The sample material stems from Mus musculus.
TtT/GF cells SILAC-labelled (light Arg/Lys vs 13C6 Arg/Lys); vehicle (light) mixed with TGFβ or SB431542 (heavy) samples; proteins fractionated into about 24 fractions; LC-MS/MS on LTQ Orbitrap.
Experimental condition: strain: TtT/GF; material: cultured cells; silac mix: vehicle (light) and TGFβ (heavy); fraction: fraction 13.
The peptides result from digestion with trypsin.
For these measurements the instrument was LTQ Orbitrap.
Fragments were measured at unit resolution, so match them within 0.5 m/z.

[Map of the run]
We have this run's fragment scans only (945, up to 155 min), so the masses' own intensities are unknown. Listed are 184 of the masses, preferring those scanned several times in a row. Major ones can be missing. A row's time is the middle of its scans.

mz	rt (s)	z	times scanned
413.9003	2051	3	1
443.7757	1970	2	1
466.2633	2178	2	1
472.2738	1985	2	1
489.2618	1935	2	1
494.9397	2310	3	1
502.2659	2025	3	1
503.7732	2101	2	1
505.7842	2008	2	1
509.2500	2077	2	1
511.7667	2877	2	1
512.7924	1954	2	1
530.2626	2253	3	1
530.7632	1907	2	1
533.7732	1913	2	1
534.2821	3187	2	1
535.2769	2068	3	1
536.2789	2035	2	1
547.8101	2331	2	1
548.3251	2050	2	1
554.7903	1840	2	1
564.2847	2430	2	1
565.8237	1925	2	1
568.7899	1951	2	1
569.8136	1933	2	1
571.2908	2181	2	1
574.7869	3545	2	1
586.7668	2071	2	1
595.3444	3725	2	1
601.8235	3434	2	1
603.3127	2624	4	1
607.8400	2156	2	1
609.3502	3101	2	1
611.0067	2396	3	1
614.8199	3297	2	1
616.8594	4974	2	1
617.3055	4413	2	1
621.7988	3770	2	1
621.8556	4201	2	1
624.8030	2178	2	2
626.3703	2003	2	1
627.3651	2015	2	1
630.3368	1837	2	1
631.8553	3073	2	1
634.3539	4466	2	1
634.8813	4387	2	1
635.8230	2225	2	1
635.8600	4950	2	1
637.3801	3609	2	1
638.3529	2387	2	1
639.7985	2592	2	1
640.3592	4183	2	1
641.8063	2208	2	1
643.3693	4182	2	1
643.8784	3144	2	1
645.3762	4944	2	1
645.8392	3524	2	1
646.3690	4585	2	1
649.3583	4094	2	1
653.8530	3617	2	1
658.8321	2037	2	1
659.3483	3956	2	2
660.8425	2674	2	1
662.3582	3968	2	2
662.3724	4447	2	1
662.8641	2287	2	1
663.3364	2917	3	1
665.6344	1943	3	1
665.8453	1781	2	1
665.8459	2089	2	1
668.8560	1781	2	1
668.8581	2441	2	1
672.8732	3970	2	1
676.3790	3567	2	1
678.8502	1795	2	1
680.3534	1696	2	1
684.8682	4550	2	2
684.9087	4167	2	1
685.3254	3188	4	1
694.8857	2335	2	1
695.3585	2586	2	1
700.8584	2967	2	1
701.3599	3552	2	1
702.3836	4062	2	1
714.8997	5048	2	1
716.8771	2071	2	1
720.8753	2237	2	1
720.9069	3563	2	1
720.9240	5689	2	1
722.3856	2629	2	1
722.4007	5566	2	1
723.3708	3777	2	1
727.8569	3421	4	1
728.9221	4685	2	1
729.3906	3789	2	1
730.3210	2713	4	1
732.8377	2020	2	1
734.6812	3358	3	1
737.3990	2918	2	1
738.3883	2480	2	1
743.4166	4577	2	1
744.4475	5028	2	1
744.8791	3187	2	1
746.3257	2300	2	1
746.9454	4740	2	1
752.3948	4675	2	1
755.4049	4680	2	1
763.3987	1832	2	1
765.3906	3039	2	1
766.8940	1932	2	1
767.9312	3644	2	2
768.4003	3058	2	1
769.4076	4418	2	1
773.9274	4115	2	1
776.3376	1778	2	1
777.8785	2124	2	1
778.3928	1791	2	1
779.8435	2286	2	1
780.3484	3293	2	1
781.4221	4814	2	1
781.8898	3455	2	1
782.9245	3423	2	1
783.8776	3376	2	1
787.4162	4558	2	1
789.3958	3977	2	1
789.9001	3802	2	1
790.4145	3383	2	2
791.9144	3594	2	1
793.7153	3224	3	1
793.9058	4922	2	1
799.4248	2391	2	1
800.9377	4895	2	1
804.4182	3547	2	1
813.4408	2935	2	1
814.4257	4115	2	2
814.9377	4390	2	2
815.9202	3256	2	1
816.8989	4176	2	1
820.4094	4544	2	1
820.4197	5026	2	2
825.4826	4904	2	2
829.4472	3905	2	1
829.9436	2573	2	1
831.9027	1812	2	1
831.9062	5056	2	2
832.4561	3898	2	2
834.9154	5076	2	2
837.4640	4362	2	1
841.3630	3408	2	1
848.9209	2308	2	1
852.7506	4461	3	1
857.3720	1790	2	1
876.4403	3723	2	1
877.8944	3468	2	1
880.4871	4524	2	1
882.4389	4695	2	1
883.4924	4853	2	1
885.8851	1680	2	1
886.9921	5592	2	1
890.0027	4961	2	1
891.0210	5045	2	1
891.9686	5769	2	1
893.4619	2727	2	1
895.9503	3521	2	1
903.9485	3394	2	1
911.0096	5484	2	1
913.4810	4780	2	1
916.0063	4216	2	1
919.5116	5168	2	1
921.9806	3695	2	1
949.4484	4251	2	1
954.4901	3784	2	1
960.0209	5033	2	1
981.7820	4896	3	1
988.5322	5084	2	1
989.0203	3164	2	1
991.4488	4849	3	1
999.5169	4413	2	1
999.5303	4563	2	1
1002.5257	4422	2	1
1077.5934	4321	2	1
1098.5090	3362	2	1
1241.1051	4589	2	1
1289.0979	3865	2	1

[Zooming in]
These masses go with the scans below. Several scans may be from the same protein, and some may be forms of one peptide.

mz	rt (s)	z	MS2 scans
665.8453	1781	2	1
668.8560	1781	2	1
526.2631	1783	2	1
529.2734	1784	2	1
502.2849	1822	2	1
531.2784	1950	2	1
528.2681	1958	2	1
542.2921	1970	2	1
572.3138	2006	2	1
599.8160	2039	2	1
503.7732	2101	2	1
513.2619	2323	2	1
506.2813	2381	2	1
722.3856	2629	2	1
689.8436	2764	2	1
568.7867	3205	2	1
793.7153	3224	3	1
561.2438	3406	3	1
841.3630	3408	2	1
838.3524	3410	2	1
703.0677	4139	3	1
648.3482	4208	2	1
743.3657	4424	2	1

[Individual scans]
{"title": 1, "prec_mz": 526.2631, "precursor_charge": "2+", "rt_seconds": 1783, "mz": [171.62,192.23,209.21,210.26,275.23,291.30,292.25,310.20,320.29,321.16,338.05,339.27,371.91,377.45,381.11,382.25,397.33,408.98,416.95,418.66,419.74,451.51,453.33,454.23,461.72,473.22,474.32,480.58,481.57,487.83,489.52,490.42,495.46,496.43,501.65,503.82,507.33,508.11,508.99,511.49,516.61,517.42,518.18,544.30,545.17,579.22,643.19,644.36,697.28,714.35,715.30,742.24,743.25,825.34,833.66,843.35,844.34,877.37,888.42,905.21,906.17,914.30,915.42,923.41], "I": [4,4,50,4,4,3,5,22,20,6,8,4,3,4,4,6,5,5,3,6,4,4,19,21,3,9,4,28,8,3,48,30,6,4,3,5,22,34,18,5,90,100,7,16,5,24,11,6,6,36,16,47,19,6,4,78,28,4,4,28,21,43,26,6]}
Best match: HAEAVAYYK
Probability: 0.99
Close rivals: none found
Protein: Small glutamine-rich tetratricopeptide repeat-containing protein alpha (Sgta, Q8BJU0)
Fragment annotation:
| m/z | ion |
|---|---|
| 517.42 | p-H2O++ |
| 843.35 | y7 |
| 209.21 | b2 |
| 742.24 | b7 |
| 914.30 | y8 |
| 714.35 | y6 |
| 508.11 | b5 |
| 844.34 | y7 isotope |
| 905.21 | b8 |
| 915.42 | y8 isotope |
| 579.22 | b6 |
| 310.20 | y2 |
| 906.17 | b8 isotope |
| 453.33 | b8++ |
| 743.25 | b7 isotope |
| 544.30 | y4 |
| 715.30 | y6 isotope |
| 643.19 | y5 |
| 473.22 | y3 |
| 338.05 | b3 |
| 825.34 | y7-H2O |
| 697.28 | y6-NH3 |
| 644.36 | y5 isotope |
| 545.17 | y4 isotope |
| 408.98 | b4 |
| 474.32 | y3 isotope |
| 877.37 | a8 |
| 381.11 | a4 |

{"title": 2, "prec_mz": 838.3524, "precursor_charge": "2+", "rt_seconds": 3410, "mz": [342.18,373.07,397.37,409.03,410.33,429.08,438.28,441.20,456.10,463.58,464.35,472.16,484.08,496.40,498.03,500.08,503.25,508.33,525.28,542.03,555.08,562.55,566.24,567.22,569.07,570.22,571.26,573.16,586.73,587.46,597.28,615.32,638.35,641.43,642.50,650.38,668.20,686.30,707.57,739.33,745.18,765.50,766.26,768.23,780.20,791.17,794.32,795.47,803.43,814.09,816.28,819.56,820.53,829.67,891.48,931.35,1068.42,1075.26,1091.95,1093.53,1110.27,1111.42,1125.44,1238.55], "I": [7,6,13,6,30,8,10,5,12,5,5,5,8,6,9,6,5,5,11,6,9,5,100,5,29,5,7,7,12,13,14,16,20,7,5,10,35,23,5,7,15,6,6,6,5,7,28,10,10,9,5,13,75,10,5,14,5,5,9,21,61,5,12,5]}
Best match: C[Carbamidomethyl]NYLGHYSDPMYR
Probability: 0.99
Close rivals: none found
Protein: Thrombospondin-1 (Thbs1, P35441)
Fragment annotation:
| m/z | ion |
|---|---|
| 566.24 | y4 |
| 1110.27 | b9 |
| 745.18 | b6 |
| 931.35 | y7 |
| 1125.44 | y9 |
| 438.28 | b3 |
| 768.23 | y6 |
| 1068.42 | y8 |
| 1111.42 | b9 isotope |
| 567.22 | y4 isotope |
| 1238.55 | y10 |

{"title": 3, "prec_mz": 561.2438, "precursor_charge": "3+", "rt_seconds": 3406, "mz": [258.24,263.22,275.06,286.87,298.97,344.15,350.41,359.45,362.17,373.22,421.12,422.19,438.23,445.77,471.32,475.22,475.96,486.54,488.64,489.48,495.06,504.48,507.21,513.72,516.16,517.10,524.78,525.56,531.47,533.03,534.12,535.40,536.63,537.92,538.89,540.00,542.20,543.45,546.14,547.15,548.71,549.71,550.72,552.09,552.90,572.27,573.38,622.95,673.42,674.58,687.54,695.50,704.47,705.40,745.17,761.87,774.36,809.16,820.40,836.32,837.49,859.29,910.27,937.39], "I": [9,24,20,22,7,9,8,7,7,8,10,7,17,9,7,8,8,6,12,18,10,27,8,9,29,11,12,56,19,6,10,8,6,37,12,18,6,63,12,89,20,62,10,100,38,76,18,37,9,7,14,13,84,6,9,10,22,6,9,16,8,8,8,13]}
Compared with scan 2, this peptide measures about 6.02 Da heavier. Shared peaks include that scan's b3. Shifted by that mass: that scan's y4 to 572.27, y6 to 774.36, y7 to 937.39.
Best match: C[Carbamidomethyl]NYLGHYSDPMYR[Label:13C(6)]
Probability: 0.99
Close rivals: none found
Protein: Thrombospondin-1 (Thbs1, P35441)
Fragment annotation:
| m/z | ion |
|---|---|
| 704.47 | y11++ |
| 572.27 | y4 |
| 622.95 | y10++ |
| 537.92 | y8++ |
| 774.36 | y6 |
| 286.87 | y4++ |
| 275.06 | b2 |
| 573.38 | y4 isotope |
| 438.23 | b3 |
| 695.50 | y11-H2O++ |
| 937.39 | y7 |
| 421.12 | b3-NH3 |
| 344.15 | y2 or y5++ |
| 445.77 | b7-H2O++ |
| 475.22 | y3 |
| 373.22 | b6++ |

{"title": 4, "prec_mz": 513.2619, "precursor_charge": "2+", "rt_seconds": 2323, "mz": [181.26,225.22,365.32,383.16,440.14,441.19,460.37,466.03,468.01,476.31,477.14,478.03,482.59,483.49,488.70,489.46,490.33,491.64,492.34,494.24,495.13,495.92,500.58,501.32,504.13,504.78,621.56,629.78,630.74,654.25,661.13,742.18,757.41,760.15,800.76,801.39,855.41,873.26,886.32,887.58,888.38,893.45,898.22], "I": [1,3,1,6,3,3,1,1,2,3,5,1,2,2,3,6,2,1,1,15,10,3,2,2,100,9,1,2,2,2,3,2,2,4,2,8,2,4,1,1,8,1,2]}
Best match: HSFC[Carbamidomethyl]EVLK[Label:13C(6)]
Probability: 0.99
Close rivals: none found
Protein: NADH-ubiquinone oxidoreductase 75 kDa subunit, mitochondrial (Ndufs1, Q91VD9)
Fragment annotation:
| m/z | ion |
|---|---|
| 504.13 | p-H2O++ |
| 494.24 | y4 |
| 888.38 | y7 |
| 801.39 | y6 |
| 477.14 | y4-NH3 |
| 873.26 | b7 |
| 760.15 | b6 |
| 476.31 | y4-H2O |
| 661.13 | b5 |
| 855.41 | b7-H2O |
| 478.03 | y4-NH3 isotope |

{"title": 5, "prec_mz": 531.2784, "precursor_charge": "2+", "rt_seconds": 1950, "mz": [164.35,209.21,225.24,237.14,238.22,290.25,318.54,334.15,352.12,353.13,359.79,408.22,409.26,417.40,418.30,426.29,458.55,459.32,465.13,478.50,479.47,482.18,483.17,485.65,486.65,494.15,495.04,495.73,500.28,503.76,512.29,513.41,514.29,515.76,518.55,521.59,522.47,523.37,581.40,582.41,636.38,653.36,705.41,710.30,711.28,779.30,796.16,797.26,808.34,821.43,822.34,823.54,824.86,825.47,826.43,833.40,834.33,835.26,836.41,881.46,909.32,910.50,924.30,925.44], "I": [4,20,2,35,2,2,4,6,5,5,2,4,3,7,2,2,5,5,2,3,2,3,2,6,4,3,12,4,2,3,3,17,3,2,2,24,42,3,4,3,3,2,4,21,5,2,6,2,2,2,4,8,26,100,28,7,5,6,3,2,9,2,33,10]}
Best match: HVDGNLC[Carbamidomethyl]IK[Label:13C(6)]
Probability: 0.99
Close rivals: none found
Protein: Signal recognition particle 9 kDa protein (Srp9, P49962)
Fragment annotation:
| m/z | ion |
|---|---|
| 825.47 | y7 |
| 522.47 | p-H2O++ |
| 237.14 | b2 |
| 924.30 | y8 |
| 826.43 | y7 isotope |
| 710.30 | y6 |
| 209.21 | a2 |
| 925.44 | y8 isotope |
| 909.32 | b8 |
| 334.15 | b3-H2O |
| 796.16 | b7 |
| 352.12 | b3 |
| 711.28 | y6 isotope |
| 408.22 | y3-H2O |
| 426.29 | y3 |
| 797.26 | b7 isotope |
| 910.50 | b8 isotope |

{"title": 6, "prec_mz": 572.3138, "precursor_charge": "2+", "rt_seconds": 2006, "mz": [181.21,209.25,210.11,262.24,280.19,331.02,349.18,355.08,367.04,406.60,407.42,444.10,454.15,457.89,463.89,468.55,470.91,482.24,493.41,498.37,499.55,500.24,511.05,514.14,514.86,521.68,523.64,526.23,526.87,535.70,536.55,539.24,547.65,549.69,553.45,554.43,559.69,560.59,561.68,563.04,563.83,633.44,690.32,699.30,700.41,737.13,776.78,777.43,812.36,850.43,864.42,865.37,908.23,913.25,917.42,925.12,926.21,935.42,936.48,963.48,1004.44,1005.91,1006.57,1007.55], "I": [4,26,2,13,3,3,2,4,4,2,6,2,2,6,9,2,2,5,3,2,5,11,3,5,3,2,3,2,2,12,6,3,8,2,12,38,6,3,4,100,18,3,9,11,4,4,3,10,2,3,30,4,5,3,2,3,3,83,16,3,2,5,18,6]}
Best match: HAASSGPELLR[Label:13C(6)]
Probability: 0.99
Close rivals: none found
Protein: Disintegrin and metalloproteinase domain-containing protein 10 (Adam10, O35598)
Fragment annotation:
| m/z | ion |
|---|---|
| 563.04 | p-H2O++ |
| 935.42 | y9 |
| 864.42 | y8 |
| 209.25 | b2 |
| 1006.57 | y10 |
| 936.48 | y9 isotope |
| 262.24 | b3-H2O |
| 777.43 | y7 |
| 690.32 | y6 |
| 1007.55 | y10 isotope |
| 407.42 | y3 |
| 865.37 | y8 isotope |
| 367.04 | b4 |
| 280.19 | b3 |
| 633.44 | y5 |
| 963.48 | b10 |
| 850.43 | b9 |
| 454.15 | b5 |
| 917.42 | y9-H2O |
| 349.18 | b4-H2O |

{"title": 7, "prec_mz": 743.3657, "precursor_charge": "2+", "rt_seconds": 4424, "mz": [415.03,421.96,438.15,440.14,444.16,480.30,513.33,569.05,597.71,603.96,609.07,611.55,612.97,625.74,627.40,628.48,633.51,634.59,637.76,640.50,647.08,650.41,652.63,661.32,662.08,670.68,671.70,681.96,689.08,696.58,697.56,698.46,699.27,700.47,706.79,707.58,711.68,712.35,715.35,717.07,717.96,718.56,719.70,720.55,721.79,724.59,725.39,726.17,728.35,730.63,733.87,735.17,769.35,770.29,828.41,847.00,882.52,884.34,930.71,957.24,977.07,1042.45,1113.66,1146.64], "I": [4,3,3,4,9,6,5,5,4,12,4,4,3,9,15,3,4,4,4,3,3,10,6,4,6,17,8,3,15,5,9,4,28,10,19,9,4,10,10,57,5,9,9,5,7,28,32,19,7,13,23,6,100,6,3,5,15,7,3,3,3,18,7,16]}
Best match: GEWAC[Carbamidomethyl]IPYSQLR[Label:13C(6)]
Probability: 0.99
Close rivals: none found
Protein: Fibronectin (Fn1, P11276)
Fragment annotation:
| m/z | ion |
|---|---|
| 769.35 | y6 |
| 717.07 | b6 |
| 699.27 | b6-H2O |
| 1042.45 | y8 |
| 882.52 | y7 |
| 603.96 | b5 |
| 650.41 | y10++ |
| 700.47 | b6-H2O isotope |
| 444.16 | b4 |
| 1113.66 | y9 |
| 770.29 | y6 isotope |
| 717.96 | b6 isotope |

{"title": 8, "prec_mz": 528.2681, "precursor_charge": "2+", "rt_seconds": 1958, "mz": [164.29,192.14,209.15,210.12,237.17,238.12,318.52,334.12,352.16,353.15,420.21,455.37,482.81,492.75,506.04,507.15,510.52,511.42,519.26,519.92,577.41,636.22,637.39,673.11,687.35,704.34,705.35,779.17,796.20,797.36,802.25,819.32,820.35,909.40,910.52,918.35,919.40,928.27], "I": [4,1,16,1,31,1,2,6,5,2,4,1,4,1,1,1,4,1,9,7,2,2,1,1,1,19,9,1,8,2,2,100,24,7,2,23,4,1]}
Compared with scan 5, the neutral mass is about 6.02 Da lighter. The peaks in common include scan 5's b2, b3, b7 and b8. Shifted by that mass: scan 5's y3 to 420.21, y6 to 704.34, y7 to 819.32, y8 to 918.35.
Best match: HVDGNLC[Carbamidomethyl]IK
Probability: 0.99
Close rivals: none found
Protein: Signal recognition particle 9 kDa protein (Srp9, P49962)
Fragment annotation:
| m/z | ion |
|---|---|
| 819.32 | y7 |
| 237.17 | b2 |
| 820.35 | y7 isotope |
| 918.35 | y8 |
| 704.34 | y6 |
| 209.15 | a2 |
| 519.26 | p-H2O++ |
| 705.35 | y6 isotope |
| 796.20 | b7 |
| 909.40 | b8 |
| 334.12 | b3-H2O |
| 352.16 | b3 |
| 919.40 | y8 isotope |
| 420.21 | y3 |
| 910.52 | b8 isotope |
| 797.36 | b7 isotope |

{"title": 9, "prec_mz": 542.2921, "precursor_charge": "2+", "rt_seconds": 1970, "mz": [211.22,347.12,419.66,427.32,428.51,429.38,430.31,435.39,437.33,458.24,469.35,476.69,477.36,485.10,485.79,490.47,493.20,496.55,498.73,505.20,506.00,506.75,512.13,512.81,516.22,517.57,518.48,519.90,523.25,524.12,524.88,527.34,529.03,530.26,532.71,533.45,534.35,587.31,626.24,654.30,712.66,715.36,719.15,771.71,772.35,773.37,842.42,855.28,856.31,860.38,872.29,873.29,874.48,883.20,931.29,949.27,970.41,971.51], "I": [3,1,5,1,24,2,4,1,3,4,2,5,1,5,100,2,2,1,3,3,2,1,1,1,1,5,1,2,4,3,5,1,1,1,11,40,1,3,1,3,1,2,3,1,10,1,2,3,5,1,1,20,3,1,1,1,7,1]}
Best match: IPTGQEYAAK[Label:13C(6)]
Probability: 0.99
Close rivals: none found
Protein: Calcium/calmodulin-dependent protein kinase type II subunit delta (Camk2d, Q6PHZ2)
Fragment annotation:
| m/z | ion |
|---|---|
| 485.79 | y9++ |
| 533.45 | p-H2O++ |
| 428.51 | y8-H2O++ |
| 873.29 | y8 |
| 772.35 | y7 |
| 970.41 | y9 |
| 856.31 | y8-NH3 |
| 476.69 | y9-H2O++ |
| 458.24 | y4 |
| 437.33 | y8++ |
| 587.31 | y5 |
| 211.22 | b2 |
| 874.48 | y8 isotope |
| 971.51 | y9 isotope |
| 773.37 | y7 isotope |

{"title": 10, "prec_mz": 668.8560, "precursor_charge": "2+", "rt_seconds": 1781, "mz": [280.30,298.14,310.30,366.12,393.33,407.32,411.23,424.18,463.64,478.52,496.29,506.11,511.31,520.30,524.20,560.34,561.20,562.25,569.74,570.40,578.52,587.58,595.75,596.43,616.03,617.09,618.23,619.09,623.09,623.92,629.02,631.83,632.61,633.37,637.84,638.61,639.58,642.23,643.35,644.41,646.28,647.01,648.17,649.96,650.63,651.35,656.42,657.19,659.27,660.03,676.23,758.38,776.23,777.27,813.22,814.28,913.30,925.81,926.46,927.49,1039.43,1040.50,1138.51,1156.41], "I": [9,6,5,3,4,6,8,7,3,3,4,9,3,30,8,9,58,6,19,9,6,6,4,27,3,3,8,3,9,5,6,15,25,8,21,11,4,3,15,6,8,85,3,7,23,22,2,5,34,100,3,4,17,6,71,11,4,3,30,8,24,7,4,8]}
Best match: TPVLLHDHNER[Label:13C(6)]
Probability: 0.99
Close rivals: none found
Protein: Aminoacylase-1 (Acy1, Q99JW2)
Fragment annotation:
| m/z | ion |
|---|---|
| 660.03 | p-H2O++ |
| 813.22 | y6 |
| 561.20 | y4 |
| 926.46 | y7 |
| 520.30 | y8++ |
| 1039.43 | y8 |
| 569.74 | y9++ or b10-H2O++ |
| 776.23 | b7 |
| 643.35 | b6-H2O |
| 814.28 | y6 isotope |
| 506.11 | b5-H2O |
| 411.23 | b4 |
| 927.49 | y7 isotope |
| 1156.41 | b10 |
| 618.23 | y10++ |
| 524.20 | b5 |
| 1040.50 | y8 isotope |
| 424.18 | y3 |
| 777.27 | b7 isotope |
| 562.25 | y4 isotope |
| 644.41 | b6-H2O isotope |
| 298.14 | b3 |
| 310.30 | y2 |
| 913.30 | b8 |
| 758.38 | b7-H2O |
| 393.33 | b4-H2O |
| 496.29 | a5 |
| 463.64 | y7++ |
| 676.23 | y5 |

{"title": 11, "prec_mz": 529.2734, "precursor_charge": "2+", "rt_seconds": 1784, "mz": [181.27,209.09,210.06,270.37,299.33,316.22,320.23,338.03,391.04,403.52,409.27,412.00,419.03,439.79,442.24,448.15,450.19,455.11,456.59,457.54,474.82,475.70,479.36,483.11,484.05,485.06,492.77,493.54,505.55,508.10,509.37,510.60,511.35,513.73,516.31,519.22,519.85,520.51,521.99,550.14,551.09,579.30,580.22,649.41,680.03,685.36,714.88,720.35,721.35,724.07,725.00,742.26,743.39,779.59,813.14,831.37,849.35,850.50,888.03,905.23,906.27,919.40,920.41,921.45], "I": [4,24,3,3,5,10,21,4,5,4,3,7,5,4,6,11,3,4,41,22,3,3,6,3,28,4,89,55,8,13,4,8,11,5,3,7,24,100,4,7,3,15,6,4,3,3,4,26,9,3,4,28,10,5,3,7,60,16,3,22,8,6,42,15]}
Relative to scan 1, this peptide measures about 6.02 Da heavier. Recurring here: that scan's b2, b3, b4, b5, b6, b7 and b8. Shifted by that mass: scan 1's y2 to 316.22, y3 to 479.36, y4 to 550.14, y5 to 649.41, y6 to 720.35.
Best match: HAEAVAYYK[Label:13C(6)]
Probability: 0.99
Close rivals: none found
Protein: Small glutamine-rich tetratricopeptide repeat-containing protein alpha (Sgta, Q8BJU0)
Fragment annotation:
| m/z | ion |
|---|---|
| 520.51 | p-H2O++ |
| 849.35 | y7 |
| 920.41 | y8 |
| 742.26 | b7 |
| 720.35 | y6 |
| 209.09 | b2 |
| 905.23 | b8 |
| 320.23 | b3-H2O |
| 850.50 | y7 isotope |
| 579.30 | b6 |
| 921.45 | y8 isotope |
| 508.10 | b5 |
| 316.22 | y2 |
| 743.39 | b7 isotope |
| 721.35 | y6 isotope |
| 906.27 | b8 isotope |
| 550.14 | y4 |
| 831.37 | y7-H2O |
| 479.36 | y3 |
| 580.22 | b6 isotope |
| 391.04 | b4-H2O |
| 649.41 | y5 |
| 338.03 | b3 |
| 409.27 | b4 |
| 551.09 | y4 isotope |

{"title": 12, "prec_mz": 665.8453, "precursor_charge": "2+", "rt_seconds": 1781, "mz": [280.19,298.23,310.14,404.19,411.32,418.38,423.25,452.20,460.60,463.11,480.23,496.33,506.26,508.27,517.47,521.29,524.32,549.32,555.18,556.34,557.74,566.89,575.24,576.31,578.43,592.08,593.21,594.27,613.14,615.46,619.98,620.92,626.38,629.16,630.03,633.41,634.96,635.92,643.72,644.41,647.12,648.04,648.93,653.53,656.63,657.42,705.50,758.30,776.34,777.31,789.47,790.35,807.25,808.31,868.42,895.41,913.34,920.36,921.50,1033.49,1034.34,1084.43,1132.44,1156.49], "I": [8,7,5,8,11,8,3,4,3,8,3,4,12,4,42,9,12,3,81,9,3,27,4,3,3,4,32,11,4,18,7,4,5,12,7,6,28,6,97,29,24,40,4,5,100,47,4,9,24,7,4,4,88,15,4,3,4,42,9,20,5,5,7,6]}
Compared with scan 10, this peptide measures about 6.02 Da lighter. Shared peaks include scan 10's b3, b4, b5, b7, b8 and b10. Shifted by that mass, divided by the ion's charge: that scan's y4 to 555.18, y6 to 807.25, y7 to 920.36, y8 to 1033.49, y8++ to 517.47.
Best match: TPVLLHDHNER
Probability: 0.99
Close rivals: none found
Protein: Aminoacylase-1 (Acy1, Q99JW2)
Fragment annotation:
| m/z | ion |
|---|---|
| 656.63 | p-H2O++ |
| 807.25 | y6 |
| 555.18 | y4 |
| 920.36 | y7 |
| 517.47 | y8++ |
| 566.89 | y9++ |
| 776.34 | b7 |
| 1033.49 | y8 |
| 615.46 | y10++ |
| 808.31 | y6 isotope |
| 506.26 | b5-H2O |
| 524.32 | b5 |
| 411.32 | b4 |
| 556.34 | y4 isotope |
| 758.30 | b7-H2O |
| 921.50 | y7 isotope |
| 280.19 | b3-H2O |
| 404.19 | y6++ |
| 298.23 | b3 |
| 1132.44 | y9 |
| 777.31 | b7 isotope |
| 1156.49 | b10 |
| 1034.34 | y8 isotope |
| 496.33 | a5 |
| 913.34 | b8 |
| 895.41 | b8-H2O |

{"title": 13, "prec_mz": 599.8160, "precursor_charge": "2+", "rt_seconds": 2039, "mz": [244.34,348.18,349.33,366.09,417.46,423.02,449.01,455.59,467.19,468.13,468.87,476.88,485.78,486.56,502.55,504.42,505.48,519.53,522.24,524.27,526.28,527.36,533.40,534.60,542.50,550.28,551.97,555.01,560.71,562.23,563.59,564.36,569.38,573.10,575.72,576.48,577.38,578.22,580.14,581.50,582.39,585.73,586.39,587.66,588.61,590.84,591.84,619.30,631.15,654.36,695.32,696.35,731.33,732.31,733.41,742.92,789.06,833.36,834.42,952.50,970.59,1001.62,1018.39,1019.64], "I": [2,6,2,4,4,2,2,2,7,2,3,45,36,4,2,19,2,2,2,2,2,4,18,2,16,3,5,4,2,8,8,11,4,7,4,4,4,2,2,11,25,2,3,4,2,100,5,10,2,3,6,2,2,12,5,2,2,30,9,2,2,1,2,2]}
Best match: DLHTLDSHVR[Label:13C(6)]
Probability: 0.99
Close rivals: none found
Protein: E3 ubiquitin-protein ligase UBR4 (Ubr4, A2AN08)
Fragment annotation:
| m/z | ion |
|---|---|
| 590.84 | p-H2O++ |
| 476.88 | y8-H2O++ |
| 485.78 | y8++ |
| 833.36 | y7 |
| 504.42 | y4 |
| 533.40 | y9-H2O++ |
| 542.50 | y9++ |
| 732.31 | y6 |
| 619.30 | y5 |
| 834.42 | y7 isotope |
| 562.23 | b5-H2O |
| 467.19 | b4 |
| 348.18 | b3-H2O |
| 695.32 | b6 |
| 733.41 | y6 isotope |
| 366.09 | b3 |
| 505.48 | y4 isotope |
| 1018.39 | b9 |
| 970.59 | y8 |
| 696.35 | b6 isotope |
| 468.13 | b4 isotope |

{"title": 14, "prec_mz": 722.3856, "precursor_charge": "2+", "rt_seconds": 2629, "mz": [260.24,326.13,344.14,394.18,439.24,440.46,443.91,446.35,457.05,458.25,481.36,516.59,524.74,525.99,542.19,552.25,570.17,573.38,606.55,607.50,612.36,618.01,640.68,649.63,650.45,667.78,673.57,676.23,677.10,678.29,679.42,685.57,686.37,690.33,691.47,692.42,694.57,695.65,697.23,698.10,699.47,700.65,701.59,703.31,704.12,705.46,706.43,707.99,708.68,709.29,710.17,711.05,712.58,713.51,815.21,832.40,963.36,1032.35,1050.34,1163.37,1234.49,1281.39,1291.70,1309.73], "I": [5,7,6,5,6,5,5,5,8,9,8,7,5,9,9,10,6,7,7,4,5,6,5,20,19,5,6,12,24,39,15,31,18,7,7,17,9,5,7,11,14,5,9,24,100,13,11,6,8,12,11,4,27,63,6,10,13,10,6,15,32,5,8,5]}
Best match: R[Label:13C(6)]PGEEGTVMSLAGK[Label:13C(6)]
Probability: 0.99
Close rivals: none found
Protein: Mitochondrial import receptor subunit TOM40 homolog (Tomm40, Q9QYA2)
Fragment annotation:
| m/z | ion |
|---|---|
| 713.51 | p-H2O++ |
| 1234.49 | b12 |
| 1163.37 | b11 |
| 963.36 | b9 |
| 1032.35 | b10-H2O |
| 832.40 | b8 |
| 481.36 | y5 |
| 1291.70 | b13 |
| 1050.34 | b10 |
| 815.21 | b8-NH3 |
| 446.35 | b4 |
| 612.36 | y6 |
| 394.18 | y4 |
| 260.24 | b2 |

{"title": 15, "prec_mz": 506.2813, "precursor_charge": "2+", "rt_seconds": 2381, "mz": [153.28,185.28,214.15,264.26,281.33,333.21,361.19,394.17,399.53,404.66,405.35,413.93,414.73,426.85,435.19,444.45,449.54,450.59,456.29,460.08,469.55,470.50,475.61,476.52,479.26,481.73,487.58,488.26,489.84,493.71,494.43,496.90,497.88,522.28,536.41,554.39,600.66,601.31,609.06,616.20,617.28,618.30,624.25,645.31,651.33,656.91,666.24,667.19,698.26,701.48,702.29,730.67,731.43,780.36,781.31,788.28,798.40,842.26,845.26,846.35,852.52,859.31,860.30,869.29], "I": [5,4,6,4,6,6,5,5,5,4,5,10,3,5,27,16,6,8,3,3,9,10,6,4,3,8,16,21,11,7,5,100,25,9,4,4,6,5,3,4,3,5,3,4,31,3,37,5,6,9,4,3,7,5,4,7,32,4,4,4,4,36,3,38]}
Best match: AAAFEQLQK[Label:13C(6)]
Probability: 0.99
Close rivals: none found
Protein: Mitochondrial import receptor subunit TOM70 (Tomm70, Q9CZW5)
Fragment annotation:
| m/z | ion |
|---|---|
| 496.90 | p-H2O++ |
| 869.29 | y7 |
| 859.31 | b8 |
| 798.40 | y6 |
| 651.33 | y5 |
| 435.19 | y7++ |
| 522.28 | y4 |
| 731.43 | b7 |
| 214.15 | b3 |
| 281.33 | y2 |
| 780.36 | y6-H2O |
| 361.19 | b4 |
| 394.17 | y3 |
| 618.30 | b6 |
| 153.28 | y1 |
| 842.26 | b8-NH3 |
| 860.30 | b8 isotope |

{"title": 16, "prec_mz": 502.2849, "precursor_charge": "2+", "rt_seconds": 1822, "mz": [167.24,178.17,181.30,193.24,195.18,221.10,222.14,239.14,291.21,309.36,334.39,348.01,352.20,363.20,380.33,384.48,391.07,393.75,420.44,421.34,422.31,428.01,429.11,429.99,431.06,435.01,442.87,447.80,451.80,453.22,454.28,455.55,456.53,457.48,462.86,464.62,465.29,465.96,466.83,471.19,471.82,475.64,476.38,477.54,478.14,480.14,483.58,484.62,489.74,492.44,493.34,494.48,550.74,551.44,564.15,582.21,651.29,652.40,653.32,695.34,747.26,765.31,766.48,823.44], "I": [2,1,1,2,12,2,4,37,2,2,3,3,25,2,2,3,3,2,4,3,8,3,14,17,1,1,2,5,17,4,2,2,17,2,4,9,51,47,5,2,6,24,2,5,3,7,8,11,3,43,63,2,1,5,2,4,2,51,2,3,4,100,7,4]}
Best match: THLTELQR[Label:13C(6)]
Probability: 0.99
Close rivals: none found
Protein: 2-oxoglutarate dehydrogenase complex component E1 (Ogdh, Q60597)
Fragment annotation:
| m/z | ion |
|---|---|
| 765.31 | y6 |
| 493.34 | p-H2O++ |
| 652.40 | y5 |
| 239.14 | b2 |
| 352.20 | b3 |
| 451.80 | y7++ |
| 422.31 | y3 |
| 766.48 | y6 isotope |
| 551.44 | y4 |
| 453.22 | b4 |
| 823.44 | b7 |
| 695.34 | b6 |
| 221.10 | b2-H2O |
| 291.21 | y2-H2O |
| 309.36 | y2 |
| 653.32 | y5 isotope |

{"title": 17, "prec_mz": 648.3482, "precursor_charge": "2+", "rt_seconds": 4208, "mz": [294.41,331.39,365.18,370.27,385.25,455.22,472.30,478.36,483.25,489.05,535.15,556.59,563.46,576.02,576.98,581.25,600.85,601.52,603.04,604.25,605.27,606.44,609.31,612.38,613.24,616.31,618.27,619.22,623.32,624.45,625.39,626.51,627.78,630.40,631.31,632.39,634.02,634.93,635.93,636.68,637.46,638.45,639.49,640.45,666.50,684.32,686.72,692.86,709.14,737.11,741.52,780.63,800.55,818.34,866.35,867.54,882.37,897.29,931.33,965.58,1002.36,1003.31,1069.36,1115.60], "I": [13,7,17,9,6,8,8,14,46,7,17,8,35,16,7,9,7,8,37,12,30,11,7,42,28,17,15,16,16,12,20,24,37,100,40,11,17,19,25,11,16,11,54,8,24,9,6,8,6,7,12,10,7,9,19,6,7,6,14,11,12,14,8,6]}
Best match: AVC[Carbamidomethyl]VEAGMIALR[Label:13C(6)]
Probability: 0.99
Close rivals: none found
Protein: 26S proteasome regulatory subunit 6A (Psmc3, O88685)
Fragment annotation:
| m/z | ion |
|---|---|
| 630.40 | b6 |
| 639.49 | p-H2O++ |
| 483.25 | y9++ |
| 612.38 | b6-H2O |
| 631.31 | b6 isotope |
| 563.46 | y10++ |
| 666.50 | y6 |
| 866.35 | y8 |
| 365.18 | y3 |
| 478.36 | y4 |
| 931.33 | b9 |
| 294.41 | y2 |
| 1002.36 | b10 |
| 965.58 | y9 |
| 818.34 | b8 |
| 331.39 | b3 |
| 609.31 | y5 |
| 800.55 | b8-H2O |
| 867.54 | y8 isotope |
| 1115.60 | b11 |

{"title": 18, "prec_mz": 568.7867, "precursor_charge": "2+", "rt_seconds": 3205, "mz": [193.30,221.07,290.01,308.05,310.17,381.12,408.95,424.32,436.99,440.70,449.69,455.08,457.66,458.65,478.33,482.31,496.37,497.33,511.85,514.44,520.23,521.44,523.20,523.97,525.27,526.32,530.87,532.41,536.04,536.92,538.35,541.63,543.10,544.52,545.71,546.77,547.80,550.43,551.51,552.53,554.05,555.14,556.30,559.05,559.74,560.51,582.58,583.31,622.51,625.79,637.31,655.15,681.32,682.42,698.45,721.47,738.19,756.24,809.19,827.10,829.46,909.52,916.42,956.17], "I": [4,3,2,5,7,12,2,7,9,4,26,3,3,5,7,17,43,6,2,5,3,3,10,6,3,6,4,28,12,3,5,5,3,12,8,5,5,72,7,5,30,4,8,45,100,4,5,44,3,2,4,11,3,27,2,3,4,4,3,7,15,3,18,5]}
Best match: GYSFVTTAER[Label:13C(6)]
Probability: 0.99
Close rivals: none found
Protein: Actin, aortic smooth muscle (Acta2, P62737) (or a close relative)
Fragment annotation:
| m/z | ion |
|---|---|
| 559.74 | p-H2O++ |
| 583.31 | y5 |
| 554.05 | b5 |
| 682.42 | y6 |
| 449.69 | y8-H2O++ |
| 916.42 | y8 |
| 482.31 | y4 |
| 829.46 | y7 |
| 381.12 | y3 |
| 536.04 | b5-H2O |
| 655.15 | b6 |
| 436.99 | b4-H2O |
| 310.17 | y2 |
| 308.05 | b3 |
| 756.24 | b7 |
| 637.31 | b6-H2O |
| 555.14 | b5 isotope |
| 455.08 | b4 |
| 221.07 | b2 |
| 536.92 | b5-H2O isotope |
| 290.01 | b3-H2O |

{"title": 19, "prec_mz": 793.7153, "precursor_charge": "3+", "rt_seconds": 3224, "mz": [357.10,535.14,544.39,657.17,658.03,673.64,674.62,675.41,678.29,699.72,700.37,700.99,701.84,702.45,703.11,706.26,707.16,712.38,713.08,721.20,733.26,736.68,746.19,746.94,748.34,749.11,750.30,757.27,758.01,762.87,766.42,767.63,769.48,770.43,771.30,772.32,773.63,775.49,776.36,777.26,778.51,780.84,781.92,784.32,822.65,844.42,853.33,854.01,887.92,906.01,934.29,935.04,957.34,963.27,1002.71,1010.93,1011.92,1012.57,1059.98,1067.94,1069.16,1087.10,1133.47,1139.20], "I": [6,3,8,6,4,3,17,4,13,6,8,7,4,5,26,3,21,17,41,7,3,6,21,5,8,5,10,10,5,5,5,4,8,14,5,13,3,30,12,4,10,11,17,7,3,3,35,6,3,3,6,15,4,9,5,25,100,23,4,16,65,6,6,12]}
Best match: IENPGYLTSPGYPHSYHPSEK[Label:13C(6)]
Probability: 0.99
Close rivals: none found
Protein: Neuropilin-1 (Nrp1, P97333)
Fragment annotation:
| m/z | ion |
|---|---|
| 1011.92 | y18++ |
| 1069.16 | y19++ |
| 713.08 | y19+++ |
| 853.33 | y7 |
| 703.11 | y12++ |
| 746.19 | y13++ |
| 935.04 | y16++ |
| 770.43 | b7-NH3 |
| 963.27 | y17++ |
| 700.37 | b19+++ |
| 769.48 | b7-H2O |
| 748.34 | y6-H2O |
| 357.10 | b3 |
| 766.42 | y6 |
| 771.30 | b7-NH3 isotope |

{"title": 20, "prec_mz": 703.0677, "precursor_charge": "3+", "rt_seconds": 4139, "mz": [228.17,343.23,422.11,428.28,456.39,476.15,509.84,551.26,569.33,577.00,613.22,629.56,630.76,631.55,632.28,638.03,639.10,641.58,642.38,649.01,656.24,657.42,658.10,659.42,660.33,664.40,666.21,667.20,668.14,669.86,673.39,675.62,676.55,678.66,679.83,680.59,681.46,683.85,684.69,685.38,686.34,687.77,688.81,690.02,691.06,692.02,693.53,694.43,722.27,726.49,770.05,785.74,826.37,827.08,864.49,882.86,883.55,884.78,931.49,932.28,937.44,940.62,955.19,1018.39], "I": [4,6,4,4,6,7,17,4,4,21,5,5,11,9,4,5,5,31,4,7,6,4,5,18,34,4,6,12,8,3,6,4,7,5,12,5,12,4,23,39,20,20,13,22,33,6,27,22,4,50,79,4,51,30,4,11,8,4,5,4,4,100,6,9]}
Best match: VQDILSGIEK[Label:13C(6)]PQVSNIQAR[Label:13C(6)]
Probability: 0.99
Close rivals: none found
Protein: Fibronectin type III domain-containing protein 3B (Fndc3b, Q6NWW9)
Fragment annotation:
| m/z | ion |
|---|---|
| 940.62 | y17++ |
| 770.05 | y14++ |
| 826.37 | b8 or y15++ |
| 726.49 | y13++ |
| 685.38 | a7 |
| 641.58 | y11++ |
| 577.00 | y10++ |
| 509.84 | y9++ |
| 882.86 | y16++ |
| 1018.39 | y9 |
| 456.39 | b4 |
| 656.24 | b6 |
| 343.23 | b3 |
| 658.10 | b12++ |
| 864.49 | b16++ |
| 569.33 | b5 |
| 228.17 | b2 |

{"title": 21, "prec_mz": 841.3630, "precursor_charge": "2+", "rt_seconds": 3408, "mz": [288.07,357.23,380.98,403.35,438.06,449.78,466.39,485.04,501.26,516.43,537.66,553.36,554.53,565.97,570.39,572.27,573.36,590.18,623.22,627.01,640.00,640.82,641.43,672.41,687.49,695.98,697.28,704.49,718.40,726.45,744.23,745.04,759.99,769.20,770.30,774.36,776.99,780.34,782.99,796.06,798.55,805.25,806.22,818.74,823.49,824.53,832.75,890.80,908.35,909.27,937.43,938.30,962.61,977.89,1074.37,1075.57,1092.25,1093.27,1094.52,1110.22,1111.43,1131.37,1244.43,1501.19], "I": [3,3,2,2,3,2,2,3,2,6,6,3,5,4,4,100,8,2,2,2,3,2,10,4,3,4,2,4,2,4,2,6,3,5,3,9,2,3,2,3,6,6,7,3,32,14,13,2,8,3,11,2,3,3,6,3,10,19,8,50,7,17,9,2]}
The same neutral mass as scan 3, in a different charge state and at about the same time. Shared peaks include scan 3's b3, y4, y6, y7, y8++ and y11++.
Best match: C[Carbamidomethyl]NYLGHYSDPMYR[Label:13C(6)]
Probability: 0.99
Close rivals: none found
Protein: Thrombospondin-1 (Thbs1, P35441)
Fragment annotation:
| m/z | ion |
|---|---|
| 572.27 | y4 |
| 1110.22 | b9 |
| 1093.27 | b9-NH3 |
| 1131.37 | y9 |
| 937.43 | y7 |
| 1092.25 | b9-H2O |
| 1244.43 | y10 |
| 774.36 | y6 |
| 908.35 | b7 |
| 573.36 | y4 isotope |
| 1074.37 | y8 |
| 537.66 | y8++ |
| 745.04 | b6 |
| 704.49 | y11++ |
| 438.06 | b3 |
| 1075.57 | y8 isotope |
| 909.27 | b7 isotope |
| 590.18 | b5-H2O |
| 938.30 | y7 isotope |

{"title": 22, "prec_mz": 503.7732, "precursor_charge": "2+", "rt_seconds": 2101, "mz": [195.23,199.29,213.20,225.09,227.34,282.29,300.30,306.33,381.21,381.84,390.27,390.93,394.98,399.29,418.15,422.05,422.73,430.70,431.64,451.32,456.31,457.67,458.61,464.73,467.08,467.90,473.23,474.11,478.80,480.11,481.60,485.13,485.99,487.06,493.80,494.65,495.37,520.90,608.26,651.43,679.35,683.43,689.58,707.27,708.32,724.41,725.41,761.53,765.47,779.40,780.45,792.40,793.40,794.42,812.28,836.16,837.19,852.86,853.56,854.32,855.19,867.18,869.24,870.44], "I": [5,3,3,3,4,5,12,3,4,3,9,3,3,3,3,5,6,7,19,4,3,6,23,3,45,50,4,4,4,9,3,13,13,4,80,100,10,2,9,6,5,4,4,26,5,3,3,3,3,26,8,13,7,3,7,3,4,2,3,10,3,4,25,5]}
Best match: HGENGLVFK[Label:13C(6)]
Probability: 0.99
Close rivals: none found
Protein: Chitobiosyldiphosphodolichol beta-mannosyltransferase (Alg1, Q921Q3)
Fragment annotation:
| m/z | ion |
|---|---|
| 494.65 | p-H2O++ |
| 707.27 | b7 |
| 869.24 | y8 |
| 300.30 | y2 |
| 854.32 | b8 |
| 608.26 | b6 |
| 708.32 | b7 isotope |
| 381.21 | y3-H2O |
| 683.43 | y6 |
| 399.29 | y3 |
| 855.19 | b8 isotope |

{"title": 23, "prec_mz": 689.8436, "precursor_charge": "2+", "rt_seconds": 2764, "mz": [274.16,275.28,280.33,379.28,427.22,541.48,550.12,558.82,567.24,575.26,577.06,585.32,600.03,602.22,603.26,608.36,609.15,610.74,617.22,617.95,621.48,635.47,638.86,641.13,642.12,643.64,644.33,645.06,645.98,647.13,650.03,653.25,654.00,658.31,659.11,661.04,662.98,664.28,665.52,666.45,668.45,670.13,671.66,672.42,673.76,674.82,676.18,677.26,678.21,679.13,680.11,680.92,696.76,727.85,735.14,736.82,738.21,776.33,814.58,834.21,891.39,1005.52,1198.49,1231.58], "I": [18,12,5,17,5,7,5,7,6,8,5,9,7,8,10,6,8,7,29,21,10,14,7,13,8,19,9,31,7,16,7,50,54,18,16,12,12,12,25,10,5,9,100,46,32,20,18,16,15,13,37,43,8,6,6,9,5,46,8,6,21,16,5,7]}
Best match: GTSQNDPNWVVR[Label:13C(6)]
Probability: 0.99
Close rivals: none found
Protein: Thrombospondin-1 (Thbs1, P35441)
Fragment annotation:
| m/z | ion |
|---|---|
| 776.33 | y6 |
| 680.92 | p-H2O++ |
| 891.39 | y7 |
| 379.28 | y3 |
| 1005.52 | y8 |
| 603.26 | b6 |
| 585.32 | b6-H2O |
| 610.74 | y10++ |
| 567.24 | y9++ |
| 1198.49 | b11 |
| 280.33 | y2 |

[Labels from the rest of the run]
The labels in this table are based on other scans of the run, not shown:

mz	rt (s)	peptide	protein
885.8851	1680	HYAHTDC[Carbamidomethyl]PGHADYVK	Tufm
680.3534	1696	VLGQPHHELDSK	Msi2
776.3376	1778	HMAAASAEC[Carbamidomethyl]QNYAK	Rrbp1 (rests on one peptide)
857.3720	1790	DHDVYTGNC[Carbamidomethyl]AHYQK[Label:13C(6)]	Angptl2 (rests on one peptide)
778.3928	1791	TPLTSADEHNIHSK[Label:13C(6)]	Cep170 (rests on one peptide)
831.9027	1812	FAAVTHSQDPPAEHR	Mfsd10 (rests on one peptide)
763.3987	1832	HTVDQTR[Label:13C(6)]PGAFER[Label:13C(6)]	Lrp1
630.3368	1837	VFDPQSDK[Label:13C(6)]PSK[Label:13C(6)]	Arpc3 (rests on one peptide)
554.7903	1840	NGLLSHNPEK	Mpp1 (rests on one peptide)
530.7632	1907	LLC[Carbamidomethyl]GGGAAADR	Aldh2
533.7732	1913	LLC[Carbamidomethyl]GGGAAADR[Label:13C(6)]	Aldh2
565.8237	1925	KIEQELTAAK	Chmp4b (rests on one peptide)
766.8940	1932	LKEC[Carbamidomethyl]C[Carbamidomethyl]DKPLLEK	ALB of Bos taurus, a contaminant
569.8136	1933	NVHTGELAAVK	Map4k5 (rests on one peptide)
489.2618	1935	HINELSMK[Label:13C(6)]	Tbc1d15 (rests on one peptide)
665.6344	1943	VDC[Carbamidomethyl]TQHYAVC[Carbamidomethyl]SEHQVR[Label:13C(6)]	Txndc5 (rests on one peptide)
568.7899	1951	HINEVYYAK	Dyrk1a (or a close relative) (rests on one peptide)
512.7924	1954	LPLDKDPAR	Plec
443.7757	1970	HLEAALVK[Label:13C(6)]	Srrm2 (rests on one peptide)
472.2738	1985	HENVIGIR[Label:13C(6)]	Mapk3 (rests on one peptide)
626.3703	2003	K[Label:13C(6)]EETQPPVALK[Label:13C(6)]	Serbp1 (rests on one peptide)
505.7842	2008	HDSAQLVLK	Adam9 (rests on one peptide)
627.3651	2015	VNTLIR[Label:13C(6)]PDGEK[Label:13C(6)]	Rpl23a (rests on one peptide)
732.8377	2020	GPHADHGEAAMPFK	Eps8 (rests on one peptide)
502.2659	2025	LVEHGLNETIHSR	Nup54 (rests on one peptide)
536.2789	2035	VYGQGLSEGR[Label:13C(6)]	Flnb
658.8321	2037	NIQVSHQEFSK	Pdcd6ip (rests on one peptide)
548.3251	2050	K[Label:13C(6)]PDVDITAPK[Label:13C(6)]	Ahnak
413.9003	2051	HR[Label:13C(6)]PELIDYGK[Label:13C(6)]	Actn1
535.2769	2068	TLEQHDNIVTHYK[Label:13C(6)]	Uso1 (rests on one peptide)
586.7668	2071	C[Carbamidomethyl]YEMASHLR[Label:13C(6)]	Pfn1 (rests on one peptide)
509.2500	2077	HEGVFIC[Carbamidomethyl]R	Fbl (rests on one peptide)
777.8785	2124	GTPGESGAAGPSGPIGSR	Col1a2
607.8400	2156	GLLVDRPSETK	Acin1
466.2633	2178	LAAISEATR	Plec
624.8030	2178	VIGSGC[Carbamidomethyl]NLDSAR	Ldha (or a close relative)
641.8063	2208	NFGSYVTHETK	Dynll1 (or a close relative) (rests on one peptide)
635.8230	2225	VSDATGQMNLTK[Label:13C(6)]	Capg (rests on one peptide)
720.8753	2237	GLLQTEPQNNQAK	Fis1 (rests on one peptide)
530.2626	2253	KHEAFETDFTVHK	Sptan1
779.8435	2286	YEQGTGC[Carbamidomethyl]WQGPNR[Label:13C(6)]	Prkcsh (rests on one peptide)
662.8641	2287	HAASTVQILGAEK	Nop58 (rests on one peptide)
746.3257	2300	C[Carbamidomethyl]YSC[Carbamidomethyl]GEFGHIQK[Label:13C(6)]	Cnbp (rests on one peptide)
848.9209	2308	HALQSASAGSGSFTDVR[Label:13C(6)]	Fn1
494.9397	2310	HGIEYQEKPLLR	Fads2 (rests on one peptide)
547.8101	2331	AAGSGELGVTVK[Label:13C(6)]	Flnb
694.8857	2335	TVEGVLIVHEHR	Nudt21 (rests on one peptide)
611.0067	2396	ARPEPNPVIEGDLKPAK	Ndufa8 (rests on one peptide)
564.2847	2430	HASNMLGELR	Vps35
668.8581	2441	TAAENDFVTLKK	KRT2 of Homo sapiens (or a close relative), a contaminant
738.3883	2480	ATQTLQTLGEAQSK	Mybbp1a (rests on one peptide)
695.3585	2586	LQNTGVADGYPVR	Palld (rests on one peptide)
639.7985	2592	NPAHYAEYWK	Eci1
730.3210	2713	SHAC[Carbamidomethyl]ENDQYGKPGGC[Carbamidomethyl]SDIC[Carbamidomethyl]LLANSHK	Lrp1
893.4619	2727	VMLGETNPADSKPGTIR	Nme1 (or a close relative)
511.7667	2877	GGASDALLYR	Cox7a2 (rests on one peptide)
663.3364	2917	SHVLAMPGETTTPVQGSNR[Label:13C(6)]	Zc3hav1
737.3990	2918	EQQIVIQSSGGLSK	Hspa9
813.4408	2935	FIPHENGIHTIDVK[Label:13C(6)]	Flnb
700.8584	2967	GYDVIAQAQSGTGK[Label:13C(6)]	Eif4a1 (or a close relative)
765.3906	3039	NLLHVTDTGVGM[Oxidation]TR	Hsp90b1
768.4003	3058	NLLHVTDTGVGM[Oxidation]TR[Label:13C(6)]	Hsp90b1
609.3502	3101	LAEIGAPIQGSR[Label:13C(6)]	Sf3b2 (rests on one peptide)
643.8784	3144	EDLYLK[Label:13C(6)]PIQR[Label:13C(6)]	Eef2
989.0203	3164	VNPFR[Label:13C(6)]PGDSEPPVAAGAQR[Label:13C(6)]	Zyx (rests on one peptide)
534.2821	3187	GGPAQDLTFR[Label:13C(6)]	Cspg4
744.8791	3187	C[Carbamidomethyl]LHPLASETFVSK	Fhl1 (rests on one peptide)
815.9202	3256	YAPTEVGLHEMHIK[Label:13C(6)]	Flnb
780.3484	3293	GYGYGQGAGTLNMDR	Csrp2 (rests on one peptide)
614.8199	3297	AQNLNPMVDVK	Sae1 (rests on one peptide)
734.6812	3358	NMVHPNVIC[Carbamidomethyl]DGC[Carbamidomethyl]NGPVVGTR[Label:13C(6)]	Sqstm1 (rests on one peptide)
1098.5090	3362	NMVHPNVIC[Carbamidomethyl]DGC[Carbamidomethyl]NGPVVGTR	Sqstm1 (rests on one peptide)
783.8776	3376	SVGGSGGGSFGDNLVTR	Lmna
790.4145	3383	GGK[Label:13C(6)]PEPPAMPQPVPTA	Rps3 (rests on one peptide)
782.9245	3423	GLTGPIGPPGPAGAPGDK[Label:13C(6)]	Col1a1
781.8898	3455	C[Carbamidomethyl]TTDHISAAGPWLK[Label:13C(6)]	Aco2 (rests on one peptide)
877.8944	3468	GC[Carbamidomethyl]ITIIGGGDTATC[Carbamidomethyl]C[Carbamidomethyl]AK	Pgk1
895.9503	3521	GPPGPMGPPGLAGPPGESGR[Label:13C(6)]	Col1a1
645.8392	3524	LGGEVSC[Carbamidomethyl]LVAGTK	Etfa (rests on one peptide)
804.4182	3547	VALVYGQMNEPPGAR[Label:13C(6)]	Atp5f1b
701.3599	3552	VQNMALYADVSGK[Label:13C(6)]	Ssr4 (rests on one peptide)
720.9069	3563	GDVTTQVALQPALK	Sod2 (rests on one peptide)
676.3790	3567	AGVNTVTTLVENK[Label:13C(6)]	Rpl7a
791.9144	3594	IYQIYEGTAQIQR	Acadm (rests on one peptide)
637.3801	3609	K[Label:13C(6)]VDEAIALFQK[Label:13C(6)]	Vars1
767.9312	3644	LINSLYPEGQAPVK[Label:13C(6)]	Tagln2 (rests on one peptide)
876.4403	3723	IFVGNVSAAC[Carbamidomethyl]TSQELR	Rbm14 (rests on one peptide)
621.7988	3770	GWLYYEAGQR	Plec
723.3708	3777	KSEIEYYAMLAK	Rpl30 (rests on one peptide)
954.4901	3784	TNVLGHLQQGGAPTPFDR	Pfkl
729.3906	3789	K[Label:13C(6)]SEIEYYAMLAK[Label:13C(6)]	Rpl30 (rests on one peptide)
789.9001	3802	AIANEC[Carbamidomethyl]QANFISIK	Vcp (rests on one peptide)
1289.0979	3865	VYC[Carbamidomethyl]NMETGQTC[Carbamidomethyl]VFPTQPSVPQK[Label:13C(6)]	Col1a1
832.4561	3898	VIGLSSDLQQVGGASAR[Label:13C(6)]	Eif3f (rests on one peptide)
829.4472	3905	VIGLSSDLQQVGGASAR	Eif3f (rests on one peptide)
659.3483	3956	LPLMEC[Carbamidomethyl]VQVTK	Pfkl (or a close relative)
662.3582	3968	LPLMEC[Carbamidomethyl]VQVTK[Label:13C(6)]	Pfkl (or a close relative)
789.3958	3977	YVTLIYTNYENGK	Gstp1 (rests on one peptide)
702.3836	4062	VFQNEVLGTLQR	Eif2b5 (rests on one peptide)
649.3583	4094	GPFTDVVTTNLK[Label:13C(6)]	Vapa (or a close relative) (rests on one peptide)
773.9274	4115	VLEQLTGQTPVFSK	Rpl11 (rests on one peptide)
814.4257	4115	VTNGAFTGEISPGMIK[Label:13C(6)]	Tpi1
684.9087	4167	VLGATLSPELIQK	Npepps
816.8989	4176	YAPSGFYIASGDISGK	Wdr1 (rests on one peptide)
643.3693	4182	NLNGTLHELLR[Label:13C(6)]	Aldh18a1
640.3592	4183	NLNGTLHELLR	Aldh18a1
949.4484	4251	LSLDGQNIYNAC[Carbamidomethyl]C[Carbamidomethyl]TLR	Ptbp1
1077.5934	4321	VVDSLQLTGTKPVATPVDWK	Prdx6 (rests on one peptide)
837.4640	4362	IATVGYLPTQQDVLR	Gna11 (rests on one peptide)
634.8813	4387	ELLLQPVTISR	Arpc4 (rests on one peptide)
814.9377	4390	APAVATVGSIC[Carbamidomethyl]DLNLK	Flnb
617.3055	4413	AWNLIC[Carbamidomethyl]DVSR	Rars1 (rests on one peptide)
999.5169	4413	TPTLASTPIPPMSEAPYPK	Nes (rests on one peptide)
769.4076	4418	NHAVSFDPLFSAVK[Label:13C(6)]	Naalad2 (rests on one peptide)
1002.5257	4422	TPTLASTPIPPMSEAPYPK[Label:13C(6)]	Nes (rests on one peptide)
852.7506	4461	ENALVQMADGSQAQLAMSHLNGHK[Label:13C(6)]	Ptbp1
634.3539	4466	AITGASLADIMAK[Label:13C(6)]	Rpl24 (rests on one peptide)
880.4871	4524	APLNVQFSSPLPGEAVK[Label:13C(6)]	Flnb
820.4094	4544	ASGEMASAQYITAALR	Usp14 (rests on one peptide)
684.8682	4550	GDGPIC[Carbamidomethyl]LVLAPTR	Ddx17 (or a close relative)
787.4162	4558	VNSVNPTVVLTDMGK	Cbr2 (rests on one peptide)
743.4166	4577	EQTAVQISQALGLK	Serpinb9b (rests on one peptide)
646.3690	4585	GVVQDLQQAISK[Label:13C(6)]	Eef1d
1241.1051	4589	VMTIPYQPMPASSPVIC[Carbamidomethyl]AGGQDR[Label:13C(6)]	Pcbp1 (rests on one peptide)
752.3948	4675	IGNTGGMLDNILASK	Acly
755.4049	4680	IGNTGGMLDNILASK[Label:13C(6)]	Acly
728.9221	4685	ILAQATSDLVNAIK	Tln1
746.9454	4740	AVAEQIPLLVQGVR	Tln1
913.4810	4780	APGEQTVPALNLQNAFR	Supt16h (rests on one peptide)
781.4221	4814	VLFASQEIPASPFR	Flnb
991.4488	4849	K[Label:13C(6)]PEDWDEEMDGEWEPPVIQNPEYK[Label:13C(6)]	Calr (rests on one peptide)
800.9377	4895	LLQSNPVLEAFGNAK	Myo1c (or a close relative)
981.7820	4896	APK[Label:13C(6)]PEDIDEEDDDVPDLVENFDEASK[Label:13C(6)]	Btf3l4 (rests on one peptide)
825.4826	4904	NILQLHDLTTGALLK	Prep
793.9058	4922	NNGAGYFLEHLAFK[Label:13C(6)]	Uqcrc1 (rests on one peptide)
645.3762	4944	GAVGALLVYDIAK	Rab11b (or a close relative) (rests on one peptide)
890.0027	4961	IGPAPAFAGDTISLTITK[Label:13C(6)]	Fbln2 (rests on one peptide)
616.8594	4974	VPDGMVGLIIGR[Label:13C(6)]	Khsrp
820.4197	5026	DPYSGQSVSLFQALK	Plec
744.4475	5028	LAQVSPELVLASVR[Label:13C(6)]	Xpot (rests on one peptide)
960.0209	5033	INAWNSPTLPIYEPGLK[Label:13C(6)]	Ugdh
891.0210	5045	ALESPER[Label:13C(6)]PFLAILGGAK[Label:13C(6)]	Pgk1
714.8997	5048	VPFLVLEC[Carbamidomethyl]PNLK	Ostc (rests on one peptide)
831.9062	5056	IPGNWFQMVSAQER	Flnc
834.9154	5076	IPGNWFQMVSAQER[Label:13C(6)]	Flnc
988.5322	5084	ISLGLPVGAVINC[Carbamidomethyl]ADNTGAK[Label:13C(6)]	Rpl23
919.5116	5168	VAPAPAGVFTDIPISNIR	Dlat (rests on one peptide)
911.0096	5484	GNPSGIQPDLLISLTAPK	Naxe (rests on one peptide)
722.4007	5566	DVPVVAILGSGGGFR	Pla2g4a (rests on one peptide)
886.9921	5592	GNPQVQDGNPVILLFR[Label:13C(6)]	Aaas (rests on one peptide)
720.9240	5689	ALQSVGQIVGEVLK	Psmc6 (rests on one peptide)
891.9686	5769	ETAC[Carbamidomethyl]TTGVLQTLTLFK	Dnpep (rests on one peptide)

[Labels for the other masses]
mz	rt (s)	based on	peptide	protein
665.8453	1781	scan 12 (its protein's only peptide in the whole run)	TPVLLHDHNER	Acy1 (rests on one peptide)
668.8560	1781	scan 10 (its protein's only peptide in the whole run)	TPVLLHDHNER[Label:13C(6)]	Acy1 (rests on one peptide)
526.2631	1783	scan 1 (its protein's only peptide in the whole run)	HAEAVAYYK	Sgta (rests on one peptide)
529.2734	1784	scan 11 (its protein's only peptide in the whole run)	HAEAVAYYK[Label:13C(6)]	Sgta (rests on one peptide)
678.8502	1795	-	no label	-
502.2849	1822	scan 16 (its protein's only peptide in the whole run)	THLTELQR[Label:13C(6)]	Ogdh (rests on one peptide)
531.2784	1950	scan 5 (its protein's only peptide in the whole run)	HVDGNLC[Carbamidomethyl]IK[Label:13C(6)]	Srp9 (rests on one peptide)
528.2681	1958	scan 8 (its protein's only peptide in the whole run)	HVDGNLC[Carbamidomethyl]IK	Srp9 (rests on one peptide)
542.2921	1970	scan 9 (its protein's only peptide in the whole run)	IPTGQEYAAK[Label:13C(6)]	Camk2d (rests on one peptide)
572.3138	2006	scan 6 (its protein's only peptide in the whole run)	HAASSGPELLR[Label:13C(6)]	Adam10 (rests on one peptide)
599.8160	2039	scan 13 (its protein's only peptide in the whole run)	DLHTLDSHVR[Label:13C(6)]	Ubr4 (rests on one peptide)
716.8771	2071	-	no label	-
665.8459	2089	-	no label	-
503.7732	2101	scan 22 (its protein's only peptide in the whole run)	HGENGLVFK[Label:13C(6)]	Alg1 (rests on one peptide)
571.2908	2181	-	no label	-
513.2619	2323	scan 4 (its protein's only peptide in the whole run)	HSFC[Carbamidomethyl]EVLK[Label:13C(6)]	Ndufs1 (rests on one peptide)
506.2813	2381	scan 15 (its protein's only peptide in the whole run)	AAAFEQLQK[Label:13C(6)]	Tomm70 (rests on one peptide)
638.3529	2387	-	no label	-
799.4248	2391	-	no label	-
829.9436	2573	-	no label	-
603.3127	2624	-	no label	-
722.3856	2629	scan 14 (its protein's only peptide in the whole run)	R[Label:13C(6)]PGEEGTVMSLAGK[Label:13C(6)]	Tomm40 (rests on one peptide)
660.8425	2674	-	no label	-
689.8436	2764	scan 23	GTSQNDPNWVVR[Label:13C(6)]	Thbs1
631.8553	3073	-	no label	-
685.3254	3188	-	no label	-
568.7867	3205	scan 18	GYSFVTTAER[Label:13C(6)]	Acta2 (or a close relative)
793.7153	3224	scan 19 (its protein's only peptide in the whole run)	IENPGYLTSPGYPHSYHPSEK[Label:13C(6)]	Nrp1 (rests on one peptide)
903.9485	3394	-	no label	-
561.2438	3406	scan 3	C[Carbamidomethyl]NYLGHYSDPMYR[Label:13C(6)]	Thbs1
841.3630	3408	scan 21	C[Carbamidomethyl]NYLGHYSDPMYR[Label:13C(6)]	Thbs1
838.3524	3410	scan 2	C[Carbamidomethyl]NYLGHYSDPMYR	Thbs1
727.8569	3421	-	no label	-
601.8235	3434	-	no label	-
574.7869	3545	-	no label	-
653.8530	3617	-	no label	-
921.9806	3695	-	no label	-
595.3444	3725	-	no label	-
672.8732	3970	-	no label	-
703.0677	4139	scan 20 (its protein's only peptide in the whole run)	VQDILSGIEK[Label:13C(6)]PQVSNIQAR[Label:13C(6)]	Fndc3b (rests on one peptide)
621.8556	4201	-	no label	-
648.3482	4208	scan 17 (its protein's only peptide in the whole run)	AVC[Carbamidomethyl]VEAGMIALR[Label:13C(6)]	Psmc3 (rests on one peptide)
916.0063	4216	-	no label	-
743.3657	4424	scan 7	GEWAC[Carbamidomethyl]IPYSQLR[Label:13C(6)]	Fn1
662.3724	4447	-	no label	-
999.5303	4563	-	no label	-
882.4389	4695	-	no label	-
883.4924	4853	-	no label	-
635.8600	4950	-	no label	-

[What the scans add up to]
- Scans 2, 3, 21 and 23: 2 peptides of Thrombospondin-1 (Thbs1, P35441). These scans cover residues 663-675 and 969-980 of its 1170 residues.